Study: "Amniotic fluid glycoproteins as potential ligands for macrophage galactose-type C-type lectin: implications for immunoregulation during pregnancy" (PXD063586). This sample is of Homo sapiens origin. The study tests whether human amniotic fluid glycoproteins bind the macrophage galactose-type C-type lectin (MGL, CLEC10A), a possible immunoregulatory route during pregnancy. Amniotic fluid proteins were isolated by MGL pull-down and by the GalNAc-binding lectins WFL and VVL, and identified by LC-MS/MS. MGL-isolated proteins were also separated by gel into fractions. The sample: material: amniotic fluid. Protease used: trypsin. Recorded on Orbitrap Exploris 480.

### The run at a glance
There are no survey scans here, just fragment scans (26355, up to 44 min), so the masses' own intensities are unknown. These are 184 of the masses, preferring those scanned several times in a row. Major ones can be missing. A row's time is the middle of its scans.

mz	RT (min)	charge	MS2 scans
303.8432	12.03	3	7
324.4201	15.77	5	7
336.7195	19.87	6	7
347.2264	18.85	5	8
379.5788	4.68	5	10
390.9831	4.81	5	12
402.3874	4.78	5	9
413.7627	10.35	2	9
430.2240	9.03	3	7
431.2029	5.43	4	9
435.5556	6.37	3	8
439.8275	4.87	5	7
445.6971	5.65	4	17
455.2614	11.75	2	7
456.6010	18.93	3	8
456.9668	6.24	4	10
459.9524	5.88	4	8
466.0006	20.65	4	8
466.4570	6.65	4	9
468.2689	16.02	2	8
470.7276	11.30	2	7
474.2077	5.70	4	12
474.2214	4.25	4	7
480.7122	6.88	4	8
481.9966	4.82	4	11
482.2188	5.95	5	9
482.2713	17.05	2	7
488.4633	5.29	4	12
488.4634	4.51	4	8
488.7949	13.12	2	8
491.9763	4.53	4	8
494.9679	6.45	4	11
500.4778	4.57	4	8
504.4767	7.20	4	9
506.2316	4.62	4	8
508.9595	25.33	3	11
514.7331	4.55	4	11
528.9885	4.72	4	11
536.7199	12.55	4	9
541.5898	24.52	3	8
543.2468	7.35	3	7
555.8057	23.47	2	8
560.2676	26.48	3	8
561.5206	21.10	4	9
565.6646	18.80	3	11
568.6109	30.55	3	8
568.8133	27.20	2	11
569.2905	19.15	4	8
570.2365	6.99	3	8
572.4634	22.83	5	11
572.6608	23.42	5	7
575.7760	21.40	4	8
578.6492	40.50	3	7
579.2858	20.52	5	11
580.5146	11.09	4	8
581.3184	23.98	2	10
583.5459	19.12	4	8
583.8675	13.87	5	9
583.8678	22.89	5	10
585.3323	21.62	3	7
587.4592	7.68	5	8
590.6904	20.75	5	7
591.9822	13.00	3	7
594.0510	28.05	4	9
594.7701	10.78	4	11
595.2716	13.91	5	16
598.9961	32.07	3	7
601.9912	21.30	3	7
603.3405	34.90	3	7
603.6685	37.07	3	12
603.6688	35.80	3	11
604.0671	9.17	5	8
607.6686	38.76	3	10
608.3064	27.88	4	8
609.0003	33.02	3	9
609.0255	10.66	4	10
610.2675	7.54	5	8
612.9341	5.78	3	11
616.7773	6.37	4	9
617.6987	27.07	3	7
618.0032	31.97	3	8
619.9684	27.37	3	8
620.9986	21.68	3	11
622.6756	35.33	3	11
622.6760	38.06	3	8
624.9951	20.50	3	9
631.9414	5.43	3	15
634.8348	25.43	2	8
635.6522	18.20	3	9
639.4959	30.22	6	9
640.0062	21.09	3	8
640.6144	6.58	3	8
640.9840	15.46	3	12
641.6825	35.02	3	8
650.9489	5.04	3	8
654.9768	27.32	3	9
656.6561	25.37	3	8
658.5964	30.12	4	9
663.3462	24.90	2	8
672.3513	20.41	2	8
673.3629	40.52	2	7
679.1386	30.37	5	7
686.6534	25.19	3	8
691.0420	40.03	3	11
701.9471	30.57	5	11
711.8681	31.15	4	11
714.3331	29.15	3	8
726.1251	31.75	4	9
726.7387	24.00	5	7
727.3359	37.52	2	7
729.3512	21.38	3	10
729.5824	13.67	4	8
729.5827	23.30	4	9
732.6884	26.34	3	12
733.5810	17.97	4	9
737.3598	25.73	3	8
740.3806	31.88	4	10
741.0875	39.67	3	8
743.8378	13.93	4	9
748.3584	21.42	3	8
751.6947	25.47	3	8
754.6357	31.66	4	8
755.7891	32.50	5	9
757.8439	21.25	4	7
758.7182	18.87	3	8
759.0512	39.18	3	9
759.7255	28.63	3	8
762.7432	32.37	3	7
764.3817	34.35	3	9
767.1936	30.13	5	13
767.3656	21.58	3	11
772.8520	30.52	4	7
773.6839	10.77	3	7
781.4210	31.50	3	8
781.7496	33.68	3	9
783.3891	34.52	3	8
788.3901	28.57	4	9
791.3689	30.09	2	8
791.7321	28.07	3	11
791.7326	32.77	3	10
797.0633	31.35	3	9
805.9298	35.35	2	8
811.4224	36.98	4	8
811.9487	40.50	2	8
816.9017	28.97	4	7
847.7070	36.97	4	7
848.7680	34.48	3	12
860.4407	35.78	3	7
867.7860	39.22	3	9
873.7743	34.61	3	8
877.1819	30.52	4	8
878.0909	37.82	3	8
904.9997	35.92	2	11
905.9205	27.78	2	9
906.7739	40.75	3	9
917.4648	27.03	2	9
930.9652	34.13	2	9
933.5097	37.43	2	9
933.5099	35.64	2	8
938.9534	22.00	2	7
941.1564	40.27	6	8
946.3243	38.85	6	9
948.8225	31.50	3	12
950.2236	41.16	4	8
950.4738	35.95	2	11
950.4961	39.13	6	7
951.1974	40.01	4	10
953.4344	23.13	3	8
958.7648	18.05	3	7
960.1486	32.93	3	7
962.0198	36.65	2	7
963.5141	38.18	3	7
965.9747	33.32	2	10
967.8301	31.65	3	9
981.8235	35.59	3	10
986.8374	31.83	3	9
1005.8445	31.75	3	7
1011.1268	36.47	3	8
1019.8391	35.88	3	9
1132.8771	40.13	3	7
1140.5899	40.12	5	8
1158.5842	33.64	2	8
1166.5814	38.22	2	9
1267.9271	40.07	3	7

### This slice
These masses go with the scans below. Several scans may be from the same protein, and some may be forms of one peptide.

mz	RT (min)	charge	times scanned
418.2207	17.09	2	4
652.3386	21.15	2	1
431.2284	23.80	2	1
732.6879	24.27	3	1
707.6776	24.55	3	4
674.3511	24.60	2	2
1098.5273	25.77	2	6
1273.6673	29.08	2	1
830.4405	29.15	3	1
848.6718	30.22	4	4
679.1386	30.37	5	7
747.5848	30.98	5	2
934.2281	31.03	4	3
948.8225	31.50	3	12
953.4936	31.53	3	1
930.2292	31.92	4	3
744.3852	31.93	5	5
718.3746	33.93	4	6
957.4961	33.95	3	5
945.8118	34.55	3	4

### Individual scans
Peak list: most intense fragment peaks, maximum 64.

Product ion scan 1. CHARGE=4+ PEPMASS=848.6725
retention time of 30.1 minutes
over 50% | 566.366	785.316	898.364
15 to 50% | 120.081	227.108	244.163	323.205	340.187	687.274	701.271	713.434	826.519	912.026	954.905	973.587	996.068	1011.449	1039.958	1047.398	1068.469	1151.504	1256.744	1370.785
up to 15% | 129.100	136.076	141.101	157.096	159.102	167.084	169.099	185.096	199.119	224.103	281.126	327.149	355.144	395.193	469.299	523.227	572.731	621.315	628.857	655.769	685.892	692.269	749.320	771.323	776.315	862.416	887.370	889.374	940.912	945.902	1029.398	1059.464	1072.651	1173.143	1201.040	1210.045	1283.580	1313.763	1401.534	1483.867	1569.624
Fragment annotation:
ion	m/z
y2	244.163
y5	566.366
y6	713.434
y7	826.519
y8	973.587
y9	1072.651
y11	1256.744
y12	1313.763
y13	1370.785
y13(2+)	685.892
y14	1483.867
y17(2+)	912.026
y19(2+)	996.068
y22(2+)	1173.143
b7	887.370
b8	1047.398
b9(2+)	572.731
b11	1401.534
b11(2+)	701.271
b13	1569.624
b13(2+)	785.316
b15(2+)	898.364
b16(2+)	954.905
b17(2+)	1011.449
b18(2+)	1039.958
b19(2+)	1068.469
b22(2+)	1210.045
b23(2+)	1283.580
b11-H2O(2+)	692.269
b13-H2O(2+)	776.315
b16-H2O(2+)	945.902
b19-H2O(2+)	1059.464
b21-H2O(2+)	1151.504
b22-H2O(2+)	1201.040
int. PPK	323.205
int. PEL	340.187
int. C[+57.0215]PP	355.144
int. PAPE	395.193
immonium F	120.081
Match: SC[+57.0215]DK[+57.0215]THTC[+57.0215]PPC[+57.0215]PAPELLGGPSVFLFPPKPK, very low; SC[+57.0215]DKTH[+57.0215]TC[+57.0215]PPC[+57.0215]PAPELLGGPSVFLFPPKPK, very low; SC[+57.0215]D[+57.0215]KTHTC[+57.0215]PPC[+57.0215]PAPELLGGPSVFLFPPKPK, very low
The site of the modification is ambiguous.
Protein: Immunoglobulin gamma-1 heavy chain (P0DOX5) (or a close relative), if the peptide is right

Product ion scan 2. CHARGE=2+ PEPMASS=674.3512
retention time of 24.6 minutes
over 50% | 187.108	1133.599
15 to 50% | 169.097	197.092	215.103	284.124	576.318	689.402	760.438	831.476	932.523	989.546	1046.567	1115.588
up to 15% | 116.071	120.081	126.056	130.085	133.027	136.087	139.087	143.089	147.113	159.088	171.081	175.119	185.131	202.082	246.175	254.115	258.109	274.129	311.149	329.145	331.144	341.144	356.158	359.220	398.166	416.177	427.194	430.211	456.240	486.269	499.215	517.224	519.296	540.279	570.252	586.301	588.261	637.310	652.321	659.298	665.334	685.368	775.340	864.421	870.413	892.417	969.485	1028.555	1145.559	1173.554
Fragment annotation:
ion	m/z
y1	147.113
y4	519.296
y5	576.318
y6	689.402
y7	760.438
y8	831.476
y9	932.523
y10	989.546
y11	1046.567
y12	1133.599
b2	215.103
b5	416.177
b6	517.224
b7	588.261
b8	659.298
y1-NH3	130.085
y10-H2O(2+)	486.269
y11-H2O	1028.555
y12-H2O	1115.588
b2-H2O	197.092
b3-H2O	284.124
b4-H2O	341.144
b5-H2O	398.166
b6-H2O	499.215
b7-H2O	570.252
a2	187.108
int. SGG	202.082
int. LGC[+57.0215]	331.144
int. GC[+57.0215]LV	430.211
Match: [+26.0157]-STSGGTAALGC[+57.0215]LVK, moderate
Protein: Immunoglobulin gamma-1 heavy chain (P0DOX5) (or a close relative), if the peptide is right

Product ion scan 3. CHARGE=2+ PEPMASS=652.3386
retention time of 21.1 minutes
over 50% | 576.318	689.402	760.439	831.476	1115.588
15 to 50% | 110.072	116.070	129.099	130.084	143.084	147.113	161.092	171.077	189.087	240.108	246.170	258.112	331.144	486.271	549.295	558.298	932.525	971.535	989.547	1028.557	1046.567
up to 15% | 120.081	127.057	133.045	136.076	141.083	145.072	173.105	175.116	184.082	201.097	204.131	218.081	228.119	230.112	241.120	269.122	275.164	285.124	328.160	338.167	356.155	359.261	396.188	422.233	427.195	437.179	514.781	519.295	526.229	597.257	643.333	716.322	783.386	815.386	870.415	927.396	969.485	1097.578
Fragment annotation:
ion	m/z
y1	147.113
y4	519.295
y5	576.318
y6	689.402
y7	760.439
y8	831.476
y9	932.525
y10	989.547
y11	1046.567
y12	1115.588
y12(2+)	558.298
b2	189.087
b3	258.112
y1-NH3	130.084
y10-H2O	971.535
y10-H2O(2+)	486.271
y11-H2O	1028.557
y11-H2O(2+)	514.781
y12-H2O	1097.578
y12-H2O(2+)	549.295
b2-H2O	171.077
b7-H2O	526.229
b8-H2O	597.257
b11-H2O	927.396
a2	161.092
a3	230.112
precursor-H2O(2+)	643.333
int. LGC[+57.0215]	331.144
Match: STS[-18.0106]GGTAALGC[+57.0215]LVK, moderate; STSGGT[-18.0106]AALGC[+57.0215]LVK, very low
The site of the modification is ambiguous.
Protein: Immunoglobulin gamma-1 heavy chain (P0DOX5) (or a close relative), if the peptide is right

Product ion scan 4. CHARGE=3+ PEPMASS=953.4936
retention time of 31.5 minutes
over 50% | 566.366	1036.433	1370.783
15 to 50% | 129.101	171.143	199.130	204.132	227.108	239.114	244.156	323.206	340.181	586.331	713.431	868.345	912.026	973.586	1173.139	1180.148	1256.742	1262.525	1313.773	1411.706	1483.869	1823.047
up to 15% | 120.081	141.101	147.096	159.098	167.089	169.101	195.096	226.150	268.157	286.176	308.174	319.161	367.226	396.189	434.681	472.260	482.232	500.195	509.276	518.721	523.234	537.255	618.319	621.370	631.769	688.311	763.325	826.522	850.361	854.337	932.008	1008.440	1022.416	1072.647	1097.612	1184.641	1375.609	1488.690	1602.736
Fragment annotation:
ion	m/z
y5	566.366
y6	713.431
y7	826.522
y8	973.586
y9	1072.647
y11	1256.742
y12	1313.773
y13	1370.783
y14	1483.869
y17	1823.047
y17(2+)	912.026
y22(2+)	1180.148
b2	239.114
b4	500.195
b7	868.345
b9	1036.433
b9(2+)	518.721
b11	1262.525
b11(2+)	631.769
b12	1375.609
b12(2+)	688.311
b13	1488.690
b15	1602.736
y1-H2O	129.101
a9	1008.440
int. PPK	323.206
immonium F	120.081
Match: THTC[+57.0215]PPC[+71.0371]PAPELLGGPSVFLFPPKPK, moderate
Protein: Immunoglobulin gamma-1 heavy chain (P0DOX5) (or a close relative), if the peptide is right

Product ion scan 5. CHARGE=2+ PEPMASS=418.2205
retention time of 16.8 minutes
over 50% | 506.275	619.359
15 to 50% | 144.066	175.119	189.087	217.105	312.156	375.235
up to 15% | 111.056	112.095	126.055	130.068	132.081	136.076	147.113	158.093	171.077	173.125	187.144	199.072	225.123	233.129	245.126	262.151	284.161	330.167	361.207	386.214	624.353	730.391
Fragment annotation:
ion	m/z
y1	175.119
y2	262.151
y3	375.235
y4	506.275
y5	619.359
b3	330.167
y1-NH3	158.093
y2-NH3	245.126
b2-H2O	199.072
b3-H2O	312.156
a2	189.087
Match: DTLMISR, very high
Protein: Immunoglobulin gamma-1 heavy chain (P0DOX5) (or a close relative)

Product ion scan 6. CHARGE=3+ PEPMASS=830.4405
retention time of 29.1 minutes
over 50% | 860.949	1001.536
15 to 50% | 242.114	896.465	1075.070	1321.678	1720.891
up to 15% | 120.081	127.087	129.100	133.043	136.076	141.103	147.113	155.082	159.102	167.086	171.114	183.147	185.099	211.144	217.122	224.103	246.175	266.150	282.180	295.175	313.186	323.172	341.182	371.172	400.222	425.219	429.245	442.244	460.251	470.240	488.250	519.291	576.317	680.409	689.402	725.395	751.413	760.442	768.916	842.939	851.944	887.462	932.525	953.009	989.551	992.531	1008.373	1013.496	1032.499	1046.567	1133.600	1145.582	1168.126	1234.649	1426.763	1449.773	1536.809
Fragment annotation:
ion	m/z
y1	147.113
y4	519.291
y5	576.317
y6	689.402
y7	760.442
y9	932.525
y10	989.551
y11	1046.567
y12	1133.600
y13	1234.649
y14	1321.678
y15	1449.773
y15(2+)	725.395
y16	1536.809
y18	1720.891
y18(2+)	860.949
y19(2+)	896.465
y20(2+)	953.009
y21(2+)	1001.536
y22(2+)	1075.070
y24(2+)	1168.126
b2	155.082
b3	242.114
b4	341.182
b5	488.250
y18-H2O(2+)	851.944
y19-H2O(2+)	887.462
y21-H2O(2+)	992.531
b3-H2O	224.103
b4-H2O	323.172
b5-H2O	470.240
b8-H2O	751.413
a2	127.087
a4	313.186
int. LG	171.114
int. PL-CO	183.147
int. PL	211.144
int. PLA	282.180
int. PSSK	400.222
immonium F	120.081
immonium C(cam)	133.043
Match: GPSVFPLAPSSKSTSGGTAALGC[+57.0215]LVK, very high
Protein: Immunoglobulin gamma-1 heavy chain (P0DOX5) (or a close relative)

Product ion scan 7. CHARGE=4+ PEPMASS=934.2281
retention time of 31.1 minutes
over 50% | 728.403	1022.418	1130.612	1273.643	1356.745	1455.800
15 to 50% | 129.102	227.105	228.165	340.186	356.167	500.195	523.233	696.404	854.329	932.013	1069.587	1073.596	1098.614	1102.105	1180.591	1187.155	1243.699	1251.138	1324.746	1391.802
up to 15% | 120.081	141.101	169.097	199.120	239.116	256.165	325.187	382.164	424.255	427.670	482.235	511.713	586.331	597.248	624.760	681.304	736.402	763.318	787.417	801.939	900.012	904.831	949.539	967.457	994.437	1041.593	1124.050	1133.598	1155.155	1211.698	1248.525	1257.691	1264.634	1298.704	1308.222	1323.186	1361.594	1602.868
Fragment annotation:
ion	m/z
y6	736.402
y9	1133.598
y12	1455.800
y12(2+)	728.403
y13	1602.868
y13(2+)	801.939
y15(2+)	932.013
y18(2+)	1073.596
y19(2+)	1102.105
y20(2+)	1130.612
y21(2+)	1187.155
y22(2+)	1243.699
y23(2+)	1308.222
y24(2+)	1356.745
y24(3+)	904.831
b2	239.116
b4	500.195
b5	597.248
b7	854.329
b7(2+)	427.670
b9	1022.418
b9(2+)	511.713
b11	1248.525
b11(2+)	624.760
b12	1361.594
b12(2+)	681.304
y12-CH4SO	1391.802
y12-CH4SO(2+)	696.404
y15-CH4SO(2+)	900.012
y18-CH4SO(2+)	1041.593
y20-CH4SO(2+)	1098.614
y21-CH4SO(2+)	1155.155
y22-CH4SO(2+)	1211.698
y24-CH4SO(2+)	1324.746
int. PA-CO	141.101
int. PA	169.097
int. PE	227.105
int. LGGP	325.187
int. PEL	340.186
int. PPC[+57.0215]PA	523.233
immonium F	120.081
Match: THTC[+57.0215]PPC[+57.0215]PAPELLGGPSVFLFPPKPK[+57.0215]DTLM[+15.9949]ISR, low; THTC[+57.0215]PPC[+57.0215]PAPELLGGPSVFLFPPKPKD[+57.0215]TLM[+15.9949]ISR, very low
The site of the modification is ambiguous.
Protein: Immunoglobulin gamma-1 heavy chain (P0DOX5) (or a close relative), if the peptide is right

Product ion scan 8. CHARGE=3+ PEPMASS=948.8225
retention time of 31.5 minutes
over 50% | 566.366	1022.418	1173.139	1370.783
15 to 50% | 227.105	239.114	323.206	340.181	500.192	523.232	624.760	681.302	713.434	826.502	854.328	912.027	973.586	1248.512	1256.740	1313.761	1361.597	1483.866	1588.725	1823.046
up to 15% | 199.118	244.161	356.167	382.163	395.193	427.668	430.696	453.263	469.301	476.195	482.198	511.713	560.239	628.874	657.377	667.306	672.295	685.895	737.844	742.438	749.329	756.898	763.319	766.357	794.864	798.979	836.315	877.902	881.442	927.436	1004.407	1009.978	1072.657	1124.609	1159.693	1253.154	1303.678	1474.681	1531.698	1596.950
Fragment annotation:
ion	m/z
y5	566.366
y6	713.434
y8	973.586
y9	1072.657
y10	1159.693
y11	1256.740
y11(2+)	628.874
y12	1313.761
y13	1370.783
y13(2+)	685.895
y14	1483.866
y14(2+)	742.438
y15	1596.950
y15(2+)	798.979
y17	1823.046
y17(2+)	912.027
y21(2+)	1124.609
y22(2+)	1173.139
y23(2+)	1253.154
y24(2+)	1303.678
b2	239.114
b4	500.192
b7	854.328
b7(2+)	427.668
b8(2+)	476.195
b9	1022.418
b9(2+)	511.713
b10(2+)	560.239
b11	1248.512
b11(2+)	624.760
b12	1361.597
b12(2+)	681.302
b13	1474.681
b13(2+)	737.844
b14	1531.698
b14(2+)	766.357
b15	1588.725
b15(2+)	794.864
b19(2+)	1009.978
b7-H2O	836.315
b9-H2O	1004.407
b12-H2O(2+)	672.295
b17-H2O(2+)	877.902
b18-H2O(2+)	927.436
int. PPK	323.206
int. PAPE	395.193
int. PPC[+57.0215]PA	523.232
Match: THTC[+57.0215]PPC[+57.0215]PAPELLGGPSVFLFPPKPK, very high
Protein: Immunoglobulin gamma-1 heavy chain (P0DOX5) (or a close relative)

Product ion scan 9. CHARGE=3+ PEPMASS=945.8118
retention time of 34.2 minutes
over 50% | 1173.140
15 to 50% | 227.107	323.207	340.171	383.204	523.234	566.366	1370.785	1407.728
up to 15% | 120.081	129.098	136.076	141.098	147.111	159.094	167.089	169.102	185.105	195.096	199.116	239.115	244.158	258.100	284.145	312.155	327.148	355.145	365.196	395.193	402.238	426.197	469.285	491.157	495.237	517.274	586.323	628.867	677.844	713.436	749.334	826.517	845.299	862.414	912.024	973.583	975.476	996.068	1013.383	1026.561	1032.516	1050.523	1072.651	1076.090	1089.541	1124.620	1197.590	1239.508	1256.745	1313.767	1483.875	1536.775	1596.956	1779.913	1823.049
Compared with scan 8, this peptide measures about 9.03 Da lighter. The peaks in common include scan 8's y12, y13, y14, y15, y17, y17(2+), y21(2+) and y22(2+). Moved by the same mass: that scan's b4 to 491.157, b7 to 845.299, b9 to 1013.383.
Fragment annotation:
ion	m/z
y1	147.111
y5	566.366
y6	713.436
y7	826.517
y8	973.583
y9	1072.651
y11	1256.745
y11(2+)	628.867
y12	1313.767
y13	1370.785
y14	1483.875
y15	1596.956
y17	1823.049
y17(2+)	912.024
y19(2+)	996.068
y20(2+)	1076.090
y21(2+)	1124.620
y22(2+)	1173.140
b2	239.115
b4	491.157
b7	845.299
b9	1013.383
int. PPK	323.207
int. PPC[+57.0215]	355.145
int. PAPE	395.193
int. PPC[+57.0215]PA	523.234
immonium F	120.081
Match: THTC[+47.9847]PPC[+57.0215]PAPELLGGPSVFLFPPKPK, high
Protein: Immunoglobulin gamma-1 heavy chain (P0DOX5) (or a close relative)

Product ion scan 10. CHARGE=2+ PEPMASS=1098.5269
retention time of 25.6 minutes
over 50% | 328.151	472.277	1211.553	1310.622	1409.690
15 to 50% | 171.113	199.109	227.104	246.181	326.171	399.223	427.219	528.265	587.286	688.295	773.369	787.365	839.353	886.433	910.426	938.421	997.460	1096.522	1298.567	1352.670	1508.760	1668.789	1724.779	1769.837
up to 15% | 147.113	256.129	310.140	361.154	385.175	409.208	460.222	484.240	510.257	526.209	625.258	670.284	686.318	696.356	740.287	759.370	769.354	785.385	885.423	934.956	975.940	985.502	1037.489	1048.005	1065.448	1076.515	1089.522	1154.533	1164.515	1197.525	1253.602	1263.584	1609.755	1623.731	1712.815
Fragment annotation:
ion	m/z
y1	147.113
y2	246.181
y4	472.277
y6	773.369
y7	910.426
y8	997.460
y9	1096.522
y10	1211.553
y11	1310.622
y12	1409.690
y13	1508.760
y14	1668.789
y15	1769.837
y15(2+)	885.423
y16(2+)	934.956
y18(2+)	1048.005
b2	199.109
b3	328.151
b4	427.219
b5	528.265
b6	688.295
b7	787.365
b8	886.433
b9	985.502
b14	1609.755
b15	1724.779
b17(2+)	975.940
b3-H2O	310.140
b4-H2O	409.208
b5-H2O	510.257
b6-H2O	670.284
b7-H2O	769.354
a2	171.113
a4	399.223
a7	759.370
precursor-H2O(2+)	1089.522
int. PE	227.104
int. PEV	326.171
int. VTC[+57.0215]	361.154
int. VTC[+57.0215]V	460.222
int. PEVTC[+57.0215]V	686.318
Match: TPEVTC[+57.0215]VVVDVSHE[+57.0215]DPEVK, low; TPEVTC[+57.0215]VVVDVSH[+57.0215]EDPEVK, very low; TPEVTC[+57.0215]VVVDVSHED[+57.0215]PEVK, very low
The site of the modification is ambiguous.
Protein: Immunoglobulin gamma-1 heavy chain (P0DOX5) (or a close relative), if the peptide is right

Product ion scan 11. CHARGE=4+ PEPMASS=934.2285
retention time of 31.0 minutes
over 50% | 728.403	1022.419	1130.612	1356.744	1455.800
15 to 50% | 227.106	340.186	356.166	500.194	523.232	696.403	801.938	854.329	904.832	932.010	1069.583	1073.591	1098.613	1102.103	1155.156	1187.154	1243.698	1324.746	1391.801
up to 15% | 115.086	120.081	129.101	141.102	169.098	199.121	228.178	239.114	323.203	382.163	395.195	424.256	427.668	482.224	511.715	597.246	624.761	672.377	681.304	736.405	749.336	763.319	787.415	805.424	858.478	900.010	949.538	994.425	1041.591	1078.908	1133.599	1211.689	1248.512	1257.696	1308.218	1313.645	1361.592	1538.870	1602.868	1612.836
Compared with scan 8, this peptide measures about 889.44 Da heavier. Recurring here: that scan's b7, b7(2+), b9, b9(2+), b11, b11(2+), b12 and b12(2+). Shifted by that mass, divided by the ion's charge: that scan's y5 to 1455.800 (y12 here), y6 to 1602.868 (y13 here), y11(2+) to 1073.591 (y18(2+) here), y13(2+) to 1130.612 (y20(2+) here), y14(2+) to 1187.154 (y21(2+) here).
Fragment annotation:
ion	m/z
y6	736.405
y9	1133.599
y12	1455.800
y12(2+)	728.403
y13	1602.868
y13(2+)	801.938
y14(2+)	858.478
y15(2+)	932.010
y18(2+)	1073.591
y19(2+)	1102.103
y20(2+)	1130.612
y21(2+)	1187.154
y22(2+)	1243.698
y23(2+)	1308.218
y24(2+)	1356.744
y24(3+)	904.832
y29(3+)	1078.908
b2	239.114
b4	500.194
b5	597.246
b7	854.329
b7(2+)	427.668
b9	1022.419
b9(2+)	511.715
b11	1248.512
b11(2+)	624.761
b12	1361.592
b12(2+)	681.304
y12-CH4SO	1391.801
y12-CH4SO(2+)	696.403
y13-CH4SO	1538.870
y15-CH4SO(2+)	900.010
y18-CH4SO(2+)	1041.591
y20-CH4SO(2+)	1098.613
y21-CH4SO(2+)	1155.156
y22-CH4SO(2+)	1211.689
y24-CH4SO(2+)	1324.746
a9	994.425
int. PA-CO	141.102
int. PA	169.098
int. PEL	340.186
int. PAPE	395.195
int. PPC[+57.0215]PA	523.232
immonium F	120.081
Match: THTC[+57.0215]PPC[+57.0215]PAPELLGGPSVFLFPPKPK[+57.0215]DTLM[+15.9949]ISR, low; THTC[+57.0215]PPC[+57.0215]PAPELLGGPSVFLFPPKPKD[+57.0215]TLM[+15.9949]ISR, very low
The site of the modification is ambiguous.
Protein: Immunoglobulin gamma-1 heavy chain (P0DOX5) (or a close relative), if the peptide is right

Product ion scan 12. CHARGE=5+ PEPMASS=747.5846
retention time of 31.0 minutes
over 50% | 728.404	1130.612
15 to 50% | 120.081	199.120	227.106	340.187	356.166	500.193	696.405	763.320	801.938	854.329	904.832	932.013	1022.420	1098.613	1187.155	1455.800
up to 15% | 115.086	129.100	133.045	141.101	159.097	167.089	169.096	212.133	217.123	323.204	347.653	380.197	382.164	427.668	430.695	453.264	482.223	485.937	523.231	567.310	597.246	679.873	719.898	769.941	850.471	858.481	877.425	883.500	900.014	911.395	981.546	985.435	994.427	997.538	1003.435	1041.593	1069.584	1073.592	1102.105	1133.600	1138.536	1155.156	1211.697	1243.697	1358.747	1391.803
Against scan 8, the neutral mass is about 889.44 Da heavier. Shared peaks include scan 8's b4, b7, b7(2+) and b9. Moved by the same mass, divided by the ion's charge: that scan's y5 to 1455.800 (y12 here), y11(2+) to 1073.592 (y18(2+) here), y13(2+) to 1130.612 (y20(2+) here), y14(2+) to 1187.155 (y21(2+) here), y15(2+) to 1243.697 (y22(2+) here).
Fragment annotation:
ion	m/z
y9	1133.600
y11	1358.747
y11(2+)	679.873
y12	1455.800
y12(2+)	728.404
y12(3+)	485.937
y13(2+)	801.938
y14(2+)	858.481
y15(2+)	932.013
y16(2+)	981.546
y18(2+)	1073.592
y19(2+)	1102.105
y20(2+)	1130.612
y21(2+)	1187.155
y22(2+)	1243.697
y24(3+)	904.832
b4	500.193
b5	597.246
b6(2+)	347.653
b7	854.329
b7(2+)	427.668
b9	1022.420
y12-CH4SO	1391.803
y12-CH4SO(2+)	696.405
y12-NH3(2+)	719.898
y13-CH4SO(2+)	769.941
y15-CH4SO(2+)	900.014
y18-CH4SO(2+)	1041.593
y20-CH4SO(2+)	1098.613
y21-CH4SO(2+)	1155.156
y22-CH4SO(2+)	1211.697
a9	994.427
int. PA-CO	141.101
int. PA	169.096
int. PEL	340.187
int. PPC[+57.0215]PA	523.231
int. PELLGG	567.310
immonium F	120.081
immonium C(cam)	133.045
Match: THTC[+57.0215]PPC[+57.0215]PAPELLGGPSVFLFPPKPK[+57.0215]DTLM[+15.9949]ISR, low; THTC[+57.0215]PPC[+57.0215]PAPELLGGPSVFLFPPKPKD[+57.0215]TLM[+15.9949]ISR, very low
The site of the modification is ambiguous.
Protein: Immunoglobulin gamma-1 heavy chain (P0DOX5) (or a close relative), if the peptide is right

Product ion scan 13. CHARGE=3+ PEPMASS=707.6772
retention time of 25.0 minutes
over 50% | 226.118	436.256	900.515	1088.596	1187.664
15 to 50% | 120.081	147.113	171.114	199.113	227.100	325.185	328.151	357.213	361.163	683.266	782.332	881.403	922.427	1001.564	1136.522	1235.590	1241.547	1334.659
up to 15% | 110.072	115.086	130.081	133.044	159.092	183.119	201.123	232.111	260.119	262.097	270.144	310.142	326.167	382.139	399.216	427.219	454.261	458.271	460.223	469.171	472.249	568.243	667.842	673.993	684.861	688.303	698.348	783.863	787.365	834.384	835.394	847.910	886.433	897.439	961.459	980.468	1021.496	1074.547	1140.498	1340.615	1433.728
Fragment annotation:
ion	m/z
y1	147.113
y3	357.213
y7	835.394
y8	922.427
y9	1021.496
y10	1136.522
y11	1235.590
y12	1334.659
y13	1433.728
y15(2+)	847.910
y16(2+)	897.439
y18(3+)	673.993
b3	328.151
b4	427.219
b6	688.303
b7	787.365
b8	886.433
b15(2+)	834.384
y4-H2O	436.256
b3-H2O	310.142
a2	171.114
int. HED	382.139
int. VTC[+57.0215]V	460.223
int. SHED	469.171
immonium H	110.072
immonium C(cam)	133.044
Match: TPEVTC[+57.0215]VVVDVSHEDPE[-18.0106]VK, moderate; TPEVTC[+57.0215]VVVDVSHED[-18.0106]PEVK, very low
The site of the modification is ambiguous.
Protein: Immunoglobulin gamma-1 heavy chain (P0DOX5) (or a close relative)

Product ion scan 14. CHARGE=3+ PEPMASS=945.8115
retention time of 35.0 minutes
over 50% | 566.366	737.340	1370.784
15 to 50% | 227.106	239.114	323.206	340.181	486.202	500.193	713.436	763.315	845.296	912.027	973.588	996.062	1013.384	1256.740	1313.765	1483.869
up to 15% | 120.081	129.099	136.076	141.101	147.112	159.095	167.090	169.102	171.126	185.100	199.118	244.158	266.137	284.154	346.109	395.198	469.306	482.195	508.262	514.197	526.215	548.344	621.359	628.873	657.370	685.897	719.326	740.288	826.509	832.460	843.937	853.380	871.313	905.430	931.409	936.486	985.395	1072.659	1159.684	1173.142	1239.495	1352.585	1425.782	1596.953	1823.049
The same precursor as scan 9. A modification may sit on another residue here, which would move the fragments between the two sites. The peaks in common include scan 9's y11, y11(2+), y12, y13, y14, y15, y17 and y17(2+).
Fragment annotation:
ion	m/z
y1	147.112
y5	566.366
y6	713.436
y8	973.588
y9	1072.659
y10	1159.684
y11	1256.740
y11(2+)	628.873
y12	1313.765
y13	1370.784
y13(2+)	685.897
y14	1483.869
y15	1596.953
y17	1823.049
y17(2+)	912.027
b2	239.114
b4	500.193
b7	845.296
b9	1013.384
int. PPK	323.206
int. PPC[+47.9847]	346.109
int. PPC[+47.9847]PA	514.197
int. PAPELL	621.359
immonium F	120.081
Match: THTC[+57.0215]PPC[+47.9847]PAPELLGGPSVFLFPPKPK, high
Protein: Immunoglobulin gamma-1 heavy chain (P0DOX5) (or a close relative)

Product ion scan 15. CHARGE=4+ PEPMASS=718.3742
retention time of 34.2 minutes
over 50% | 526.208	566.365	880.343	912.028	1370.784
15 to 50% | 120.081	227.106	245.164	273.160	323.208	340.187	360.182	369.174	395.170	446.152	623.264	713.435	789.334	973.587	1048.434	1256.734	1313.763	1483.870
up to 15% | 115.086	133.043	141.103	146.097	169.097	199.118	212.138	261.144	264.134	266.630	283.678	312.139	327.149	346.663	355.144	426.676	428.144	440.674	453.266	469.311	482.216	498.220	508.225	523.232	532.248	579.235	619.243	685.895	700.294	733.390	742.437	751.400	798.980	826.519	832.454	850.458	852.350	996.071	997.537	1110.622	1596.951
Compared with scan 8, the neutral mass is about 26.02 Da heavier. Recurring here: that scan's y12, y13, y13(2+), y14, y14(2+), y15, y15(2+) and y17(2+). Moved by the same mass, divided by the ion's charge: scan 8's b4 to 526.208, b7 to 880.343, b7(2+) to 440.674, b9 to 1048.434.
Fragment annotation:
ion	m/z
y4	469.311
y5	566.365
y6	713.435
y7	826.519
y8	973.587
y11	1256.734
y12	1313.763
y13	1370.784
y13(2+)	685.895
y14	1483.870
y14(2+)	742.437
y15	1596.951
y15(2+)	798.980
y17(2+)	912.028
y19(2+)	996.071
b4	526.208
b5	623.264
b7	880.343
b7(2+)	440.674
b9	1048.434
a7	852.350
int. PA-CO	141.103
int. PA	169.097
int. PPK	323.208
int. PEL	340.187
int. C[+57.0215]PP	355.144
int. PPC[+57.0215]PA	523.232
immonium F	120.081
immonium C(cam)	133.043
Match: [+26.0157]-THTC[+57.0215]PPC[+57.0215]PAPELLGGPSVFLFPPKPK, moderate
Protein: Immunoglobulin gamma-1 heavy chain (P0DOX5) (or a close relative), if the peptide is right

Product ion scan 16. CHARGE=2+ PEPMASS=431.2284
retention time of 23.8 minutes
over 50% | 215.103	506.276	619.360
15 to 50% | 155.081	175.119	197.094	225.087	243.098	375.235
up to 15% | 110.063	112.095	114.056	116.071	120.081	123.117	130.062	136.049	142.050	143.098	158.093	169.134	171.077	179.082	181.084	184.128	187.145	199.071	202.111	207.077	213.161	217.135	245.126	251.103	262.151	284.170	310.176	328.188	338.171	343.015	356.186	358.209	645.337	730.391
Against scan 5, this peptide measures about 26.02 Da heavier. Recurring here: scan 5's y1, y2, y3, y4 and y5. Shifted by that mass: that scan's b3 to 356.186.
Fragment annotation:
ion	m/z
y1	175.119
y2	262.151
y3	375.235
y4	506.276
y5	619.360
b1	142.050
b2	243.098
b3	356.186
y1-NH3	158.093
y2-NH3	245.126
y3-NH3	358.209
b2-H2O	225.087
b3-H2O	338.171
a1	114.056
a2	215.103
a3	328.188
Match: [+26.0157]-DTLMISR, high
Protein: Immunoglobulin gamma-1 heavy chain (P0DOX5) (or a close relative)

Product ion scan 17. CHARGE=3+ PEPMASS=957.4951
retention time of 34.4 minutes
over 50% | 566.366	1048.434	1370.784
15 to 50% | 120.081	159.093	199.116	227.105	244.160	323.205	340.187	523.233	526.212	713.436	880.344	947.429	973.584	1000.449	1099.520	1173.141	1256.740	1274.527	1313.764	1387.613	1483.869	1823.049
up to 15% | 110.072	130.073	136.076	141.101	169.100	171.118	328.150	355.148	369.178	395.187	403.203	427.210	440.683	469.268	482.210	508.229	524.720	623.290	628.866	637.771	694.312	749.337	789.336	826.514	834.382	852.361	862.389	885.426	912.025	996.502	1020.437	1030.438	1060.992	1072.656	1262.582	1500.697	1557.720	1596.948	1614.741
Against scan 8, the neutral mass is about 26.02 Da heavier. Shared peaks include that scan's y11, y12, y13, y14, y15, y17, y17(2+) and y22(2+). Shifted by that mass, divided by the ion's charge: scan 8's b4 to 526.212, b7 to 880.344, b9 to 1048.434, b9(2+) to 524.720, b11 to 1274.527.
Fragment annotation:
ion	m/z
y5	566.366
y6	713.436
y7	826.514
y8	973.584
y9	1072.656
y11	1256.740
y12	1313.764
y13	1370.784
y14	1483.869
y15	1596.948
y17	1823.049
y17(2+)	912.025
y22(2+)	1173.141
b4	526.212
b7	880.344
b9	1048.434
b9(2+)	524.720
b11	1274.527
b11(2+)	637.771
b12	1387.613
b12(2+)	694.312
b13	1500.697
b14	1557.720
b15	1614.741
a9	1020.437
int. PE	227.105
int. PEL	340.187
int. PPC[+57.0215]PA	523.233
immonium H	110.072
immonium F	120.081
Match: [+26.0157]-THTC[+57.0215]PPC[+57.0215]PAPELLGGPSVFLFPPKPK, moderate
Protein: Immunoglobulin gamma-1 heavy chain (P0DOX5) (or a close relative), if the peptide is right

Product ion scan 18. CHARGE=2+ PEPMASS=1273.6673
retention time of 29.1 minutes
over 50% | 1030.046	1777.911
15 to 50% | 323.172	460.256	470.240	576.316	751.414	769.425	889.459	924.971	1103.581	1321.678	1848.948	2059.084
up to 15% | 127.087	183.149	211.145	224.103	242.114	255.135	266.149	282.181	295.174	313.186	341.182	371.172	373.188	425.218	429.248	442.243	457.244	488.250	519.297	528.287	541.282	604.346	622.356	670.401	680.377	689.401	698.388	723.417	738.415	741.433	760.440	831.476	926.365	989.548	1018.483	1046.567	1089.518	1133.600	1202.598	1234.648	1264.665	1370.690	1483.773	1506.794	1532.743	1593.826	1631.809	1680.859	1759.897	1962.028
Against scan 6, this peptide measures about 57.02 Da heavier. Recurring here: scan 6's y5, y6, y7, y10, y11, y12, y13 and y14. Moved by the same mass, divided by the ion's charge: scan 6's y15 to 1506.794, y16 to 1593.826, y18 to 1777.911, y18(2+) to 889.459, y19(2+) to 924.971.
Fragment annotation:
ion	m/z
y4	519.297
y5	576.316
y6	689.401
y7	760.440
y8	831.476
y10	989.548
y11	1046.567
y12	1133.600
y13	1234.648
y14	1321.678
y15	1506.794
y16	1593.826
y17	1680.859
y18	1777.911
y18(2+)	889.459
y19	1848.948
y19(2+)	924.971
y20	1962.028
y21	2059.084
y21(2+)	1030.046
y22(2+)	1103.581
b3	242.114
b4	341.182
b5	488.250
b7	698.388
b8	769.425
y18-H2O	1759.897
b3-H2O	224.103
b4-H2O	323.172
b5-H2O	470.240
b7-H2O	680.377
b8-H2O	751.414
a2	127.087
a4	313.186
a5	460.256
a8	741.433
precursor-H2O(2+)	1264.665
int. PL-CO	183.149
int. PL	211.145
int. PLA	282.181
int. C[+57.0215]LV	373.188
int. FPLA	429.248
int. PSSK[+57.0215]	457.244
Match: GPSVFPLAPSSK[+57.0215]STSGGTAALGC[+57.0215]LVK, high
Protein: Immunoglobulin gamma-1 heavy chain (P0DOX5) (or a close relative)

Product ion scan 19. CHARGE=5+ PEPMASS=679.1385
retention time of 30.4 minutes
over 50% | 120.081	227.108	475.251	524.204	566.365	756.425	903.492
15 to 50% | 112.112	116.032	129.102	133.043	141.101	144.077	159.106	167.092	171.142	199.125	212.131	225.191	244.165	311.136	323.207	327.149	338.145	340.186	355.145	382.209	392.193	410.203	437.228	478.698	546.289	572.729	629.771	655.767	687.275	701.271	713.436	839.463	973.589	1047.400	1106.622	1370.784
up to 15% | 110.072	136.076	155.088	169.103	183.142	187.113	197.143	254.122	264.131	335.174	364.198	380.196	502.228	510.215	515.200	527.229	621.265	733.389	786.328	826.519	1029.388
Fragment annotation:
ion	m/z
y2	244.165
y5	566.365
y6	713.436
y7	826.519
y8	973.589
y13	1370.784
b6	786.328
b8	1047.400
b8(2+)	524.204
b9(2+)	572.729
b11(2+)	701.271
y1-H2O	129.102
b8-H2O	1029.388
b8-H2O(2+)	515.200
int. PPK	323.207
int. PEL	340.186
int. C[+57.0215]PP	355.145
immonium H	110.072
immonium F	120.081
immonium C(cam)	133.043
Match: SC[+57.0215]DKTH[+57.0215]TC[+57.0215]PPC[+57.0215]PAPELLGGPSVFLFPPKPK, very low; SC[+57.0215]DK[+57.0215]THTC[+57.0215]PPC[+57.0215]PAPELLGGPSVFLFPPKPK, very low
The site of the modification is ambiguous.
Protein: Immunoglobulin gamma-1 heavy chain (P0DOX5) (or a close relative), if the peptide is right

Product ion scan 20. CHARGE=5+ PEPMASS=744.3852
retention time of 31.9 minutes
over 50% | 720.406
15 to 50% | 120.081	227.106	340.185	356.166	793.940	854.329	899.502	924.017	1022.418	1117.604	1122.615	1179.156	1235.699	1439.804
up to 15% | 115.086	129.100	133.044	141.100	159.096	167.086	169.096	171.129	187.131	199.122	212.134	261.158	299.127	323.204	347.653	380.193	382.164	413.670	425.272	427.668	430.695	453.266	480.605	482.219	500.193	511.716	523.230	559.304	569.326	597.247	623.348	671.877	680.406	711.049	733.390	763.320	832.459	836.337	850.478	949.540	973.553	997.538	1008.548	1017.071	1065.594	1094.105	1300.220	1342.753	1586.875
Fragment annotation:
ion	m/z
y9	1117.604
y9(2+)	559.304
y10(2+)	623.348
y11	1342.753
y11(2+)	671.877
y12	1439.804
y12(2+)	720.406
y12(3+)	480.605
y13	1586.875
y13(2+)	793.940
y14(2+)	850.478
y15(2+)	924.017
y16(2+)	973.553
y17(2+)	1017.071
y18(2+)	1065.594
y19(2+)	1094.105
y20(2+)	1122.615
y21(2+)	1179.156
y22(2+)	1235.699
y23(2+)	1300.220
y24(3+)	899.502
b4	500.193
b5	597.247
b5(2+)	299.127
b6(2+)	347.653
b7	854.329
b7(2+)	427.668
b9	1022.418
b9(2+)	511.716
y17-NH3(2+)	1008.548
int. PA	169.096
int. FL	261.158
int. PEL	340.185
int. PPC[+57.0215]PA	523.230
immonium F	120.081
immonium C(cam)	133.044
Match: THTC[+57.0215]PPC[+57.0215]PAPELLGGPSVFLFPPKPKDTLM[+57.0215]ISR, low; THTC[+57.0215]PPC[+57.0215]PAPELLGGPSVFLFPPKPK[+57.0215]DTLMISR, very low
The site of the modification is ambiguous.
Protein: Immunoglobulin gamma-1 heavy chain (P0DOX5) (or a close relative), if the peptide is right

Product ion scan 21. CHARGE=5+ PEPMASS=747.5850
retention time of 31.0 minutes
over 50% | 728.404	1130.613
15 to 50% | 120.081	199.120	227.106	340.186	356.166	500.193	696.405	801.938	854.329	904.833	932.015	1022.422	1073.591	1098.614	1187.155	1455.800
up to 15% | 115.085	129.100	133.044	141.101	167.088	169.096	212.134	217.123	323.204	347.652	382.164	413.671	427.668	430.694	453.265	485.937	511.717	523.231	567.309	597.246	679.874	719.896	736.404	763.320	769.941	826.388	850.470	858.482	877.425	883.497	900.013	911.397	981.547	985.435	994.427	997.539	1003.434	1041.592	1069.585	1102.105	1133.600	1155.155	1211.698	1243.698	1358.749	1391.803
Against scan 8, the neutral mass is about 889.44 Da heavier. Recurring here: that scan's b4, b7, b7(2+), b9 and b9(2+). Moved by the same mass, divided by the ion's charge: scan 8's y5 to 1455.800 (y12 here), y11(2+) to 1073.591 (y18(2+) here), y13(2+) to 1130.613 (y20(2+) here), y14(2+) to 1187.155 (y21(2+) here), y15(2+) to 1243.698 (y22(2+) here).
Fragment annotation:
ion	m/z
y6	736.404
y9	1133.600
y9(2+)	567.309
y11	1358.749
y11(2+)	679.874
y12	1455.800
y12(2+)	728.404
y12(3+)	485.937
y13(2+)	801.938
y14(2+)	858.482
y15(2+)	932.015
y16(2+)	981.547
y18(2+)	1073.591
y19(2+)	1102.105
y20(2+)	1130.613
y21(2+)	1187.155
y22(2+)	1243.698
y24(3+)	904.833
b4	500.193
b5	597.246
b6(2+)	347.652
b7	854.329
b7(2+)	427.668
b9	1022.422
b9(2+)	511.717
y12-CH4SO	1391.803
y12-CH4SO(2+)	696.405
y12-NH3(2+)	719.896
y13-CH4SO(2+)	769.941
y15-CH4SO(2+)	900.013
y18-CH4SO(2+)	1041.592
y20-CH4SO(2+)	1098.614
y21-CH4SO(2+)	1155.155
y22-CH4SO(2+)	1211.698
a9	994.427
int. PA-CO	141.101
int. PA	169.096
int. PEL	340.186
int. PPC[+57.0215]PA	523.231
immonium F	120.081
immonium C(cam)	133.044
Match: THTC[+57.0215]PPC[+57.0215]PAPELLGGPSVFLFPPKPK[+57.0215]DTLM[+15.9949]ISR, low; THTC[+57.0215]PPC[+57.0215]PAPELLGGPSVFLFPPKPKD[+57.0215]TLM[+15.9949]ISR, very low
The site of the modification is ambiguous.
Protein: Immunoglobulin gamma-1 heavy chain (P0DOX5) (or a close relative), if the peptide is right

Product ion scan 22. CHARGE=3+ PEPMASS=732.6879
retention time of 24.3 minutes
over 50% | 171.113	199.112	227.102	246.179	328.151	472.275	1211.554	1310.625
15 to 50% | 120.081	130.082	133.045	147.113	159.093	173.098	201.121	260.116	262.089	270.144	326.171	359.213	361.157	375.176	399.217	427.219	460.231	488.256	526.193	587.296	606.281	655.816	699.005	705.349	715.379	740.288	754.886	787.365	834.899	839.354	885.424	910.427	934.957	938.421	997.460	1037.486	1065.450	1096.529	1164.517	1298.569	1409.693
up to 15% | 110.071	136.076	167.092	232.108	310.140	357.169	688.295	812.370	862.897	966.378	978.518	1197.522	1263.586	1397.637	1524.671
Fragment annotation:
ion	m/z
y1	147.113
y2	246.179
y4	472.275
y7	910.427
y8	997.460
y9	1096.529
y10	1211.554
y10(2+)	606.281
y11	1310.625
y11(2+)	655.816
y12	1409.693
y12(2+)	705.349
y13(2+)	754.886
y14(2+)	834.899
y15(2+)	885.424
y16(2+)	934.957
y18(3+)	699.005
b3	328.151
b4	427.219
b6	688.295
b7	787.365
b15(2+)	862.897
b3-H2O	310.140
a2	171.113
int. PE	227.102
int. PEV	326.171
int. VTC[+57.0215]	361.157
int. SH[+57.0215]ED	526.193
immonium H	110.071
Match: TPEVTC[+57.0215]VVVDVSH[+57.0215]EDPEVK, low; TPEVTC[+57.0215]VVVDVSHE[+57.0215]DPEVK, very low
The site of the modification is ambiguous.
Protein: Immunoglobulin gamma-1 heavy chain (P0DOX5) (or a close relative), if the peptide is right

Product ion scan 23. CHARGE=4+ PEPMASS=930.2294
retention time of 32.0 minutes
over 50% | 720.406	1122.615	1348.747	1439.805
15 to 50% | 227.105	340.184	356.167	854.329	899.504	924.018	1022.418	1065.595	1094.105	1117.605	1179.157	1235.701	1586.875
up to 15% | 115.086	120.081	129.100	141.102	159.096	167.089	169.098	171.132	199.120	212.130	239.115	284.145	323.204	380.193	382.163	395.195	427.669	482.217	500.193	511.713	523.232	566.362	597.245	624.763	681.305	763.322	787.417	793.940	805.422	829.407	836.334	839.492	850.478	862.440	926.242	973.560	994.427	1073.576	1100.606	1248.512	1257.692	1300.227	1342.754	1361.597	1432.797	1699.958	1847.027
Fragment annotation:
ion	m/z
y9	1117.605
y11	1342.754
y12	1439.805
y12(2+)	720.406
y13	1586.875
y13(2+)	793.940
y14	1699.958
y14(2+)	850.478
y15	1847.027
y15(2+)	924.018
y16(2+)	973.560
y18(2+)	1065.595
y19(2+)	1094.105
y20(2+)	1122.615
y21(2+)	1179.157
y22(2+)	1235.701
y23(2+)	1300.227
y24(2+)	1348.747
y24(3+)	899.504
y26(2+)	1432.797
y29(3+)	1073.576
b2	239.115
b4	500.193
b5	597.245
b7	854.329
b7(2+)	427.669
b9	1022.418
b9(2+)	511.713
b11	1248.512
b11(2+)	624.763
b12	1361.597
b12(2+)	681.305
a9	994.427
int. PA-CO	141.102
int. PA	169.098
int. PE	227.105
int. PAPE	395.195
int. PPC[+57.0215]PA	523.232
immonium F	120.081
Match: THTC[+57.0215]PPC[+57.0215]PAPELLGGPSVFLFPPKPKDTLM[+57.0215]ISR, very low; THTC[+57.0215]PPC[+57.0215]PAPELLGGPSVFLFPPKPK[+57.0215]DTLMISR, very low
The site of the modification is ambiguous.
Protein: Immunoglobulin gamma-1 heavy chain (P0DOX5) (or a close relative), if the peptide is right

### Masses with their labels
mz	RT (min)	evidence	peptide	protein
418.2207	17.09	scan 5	DTLMISR	Immunoglobulin gamma-1 heavy chain (P0DOX5) (or a close relative)
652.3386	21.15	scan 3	STS[-18.0106]GGTAALGC[+57.0215]LVK (uncertain)	Immunoglobulin gamma-1 heavy chain (P0DOX5) (or a close relative), if the peptide is right
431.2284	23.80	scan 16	[+26.0157]-DTLMISR	Immunoglobulin gamma-1 heavy chain (P0DOX5) (or a close relative)
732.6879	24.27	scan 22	TPEVTC[+57.0215]VVVDVSH[+57.0215]EDPEVK (uncertain)	Immunoglobulin gamma-1 heavy chain (P0DOX5) (or a close relative), if the peptide is right
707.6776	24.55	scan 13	TPEVTC[+57.0215]VVVDVSHEDPE[-18.0106]VK (site uncertain)	Immunoglobulin gamma-1 heavy chain (P0DOX5) (or a close relative)
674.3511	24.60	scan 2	[+26.0157]-STSGGTAALGC[+57.0215]LVK (uncertain)	Immunoglobulin gamma-1 heavy chain (P0DOX5) (or a close relative), if the peptide is right
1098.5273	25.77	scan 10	TPEVTC[+57.0215]VVVDVSHE[+57.0215]DPEVK (uncertain)	Immunoglobulin gamma-1 heavy chain (P0DOX5) (or a close relative), if the peptide is right
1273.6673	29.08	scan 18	GPSVFPLAPSSK[+57.0215]STSGGTAALGC[+57.0215]LVK	Immunoglobulin gamma-1 heavy chain (P0DOX5) (or a close relative)
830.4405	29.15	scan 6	GPSVFPLAPSSKSTSGGTAALGC[+57.0215]LVK	Immunoglobulin gamma-1 heavy chain (P0DOX5) (or a close relative)
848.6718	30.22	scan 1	SC[+57.0215]DK[+57.0215]THTC[+57.0215]PPC[+57.0215]PAPELLGGPSVFLFPPKPK (only a guess)	Immunoglobulin gamma-1 heavy chain (P0DOX5) (or a close relative), if the peptide is right
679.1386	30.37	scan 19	SC[+57.0215]DKTH[+57.0215]TC[+57.0215]PPC[+57.0215]PAPELLGGPSVFLFPPKPK (only a guess)	Immunoglobulin gamma-1 heavy chain (P0DOX5) (or a close relative), if the peptide is right
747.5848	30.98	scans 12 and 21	THTC[+57.0215]PPC[+57.0215]PAPELLGGPSVFLFPPKPK[+57.0215]DTLM[+15.9949]ISR (uncertain)	Immunoglobulin gamma-1 heavy chain (P0DOX5) (or a close relative), if the peptide is right
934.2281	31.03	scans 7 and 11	THTC[+57.0215]PPC[+57.0215]PAPELLGGPSVFLFPPKPK[+57.0215]DTLM[+15.9949]ISR (uncertain)	Immunoglobulin gamma-1 heavy chain (P0DOX5) (or a close relative), if the peptide is right
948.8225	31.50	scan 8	THTC[+57.0215]PPC[+57.0215]PAPELLGGPSVFLFPPKPK	Immunoglobulin gamma-1 heavy chain (P0DOX5) (or a close relative)
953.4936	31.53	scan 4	THTC[+57.0215]PPC[+71.0371]PAPELLGGPSVFLFPPKPK (uncertain)	Immunoglobulin gamma-1 heavy chain (P0DOX5) (or a close relative), if the peptide is right
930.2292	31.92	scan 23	THTC[+57.0215]PPC[+57.0215]PAPELLGGPSVFLFPPKPKDTLM[+57.0215]ISR (only a guess)	Immunoglobulin gamma-1 heavy chain (P0DOX5) (or a close relative), if the peptide is right
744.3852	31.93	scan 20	THTC[+57.0215]PPC[+57.0215]PAPELLGGPSVFLFPPKPKDTLM[+57.0215]ISR (only a guess)	Immunoglobulin gamma-1 heavy chain (P0DOX5) (or a close relative), if the peptide is right
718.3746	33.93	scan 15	[+26.0157]-THTC[+57.0215]PPC[+57.0215]PAPELLGGPSVFLFPPKPK (uncertain)	Immunoglobulin gamma-1 heavy chain (P0DOX5) (or a close relative), if the peptide is right
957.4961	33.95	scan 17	[+26.0157]-THTC[+57.0215]PPC[+57.0215]PAPELLGGPSVFLFPPKPK (uncertain)	Immunoglobulin gamma-1 heavy chain (P0DOX5) (or a close relative), if the peptide is right
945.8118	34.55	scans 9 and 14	THTC[+47.9847]PPC[+57.0215]PAPELLGGPSVFLFPPKPK	Immunoglobulin gamma-1 heavy chain (P0DOX5) (or a close relative)

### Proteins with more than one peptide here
- Scans 5, 6, 8, 9, 13, 14, 16 and 18: 4 peptides of Immunoglobulin gamma-1 heavy chain (P0DOX5). These scans cover residues 124-149 and 225-276 of its 449 residues. Each could also come from a close relative. Scans 1, 2, 3, 4, 7, 10, 11, 12, 15, 17, 19, 20, 21, 22 and 23 may belong here too.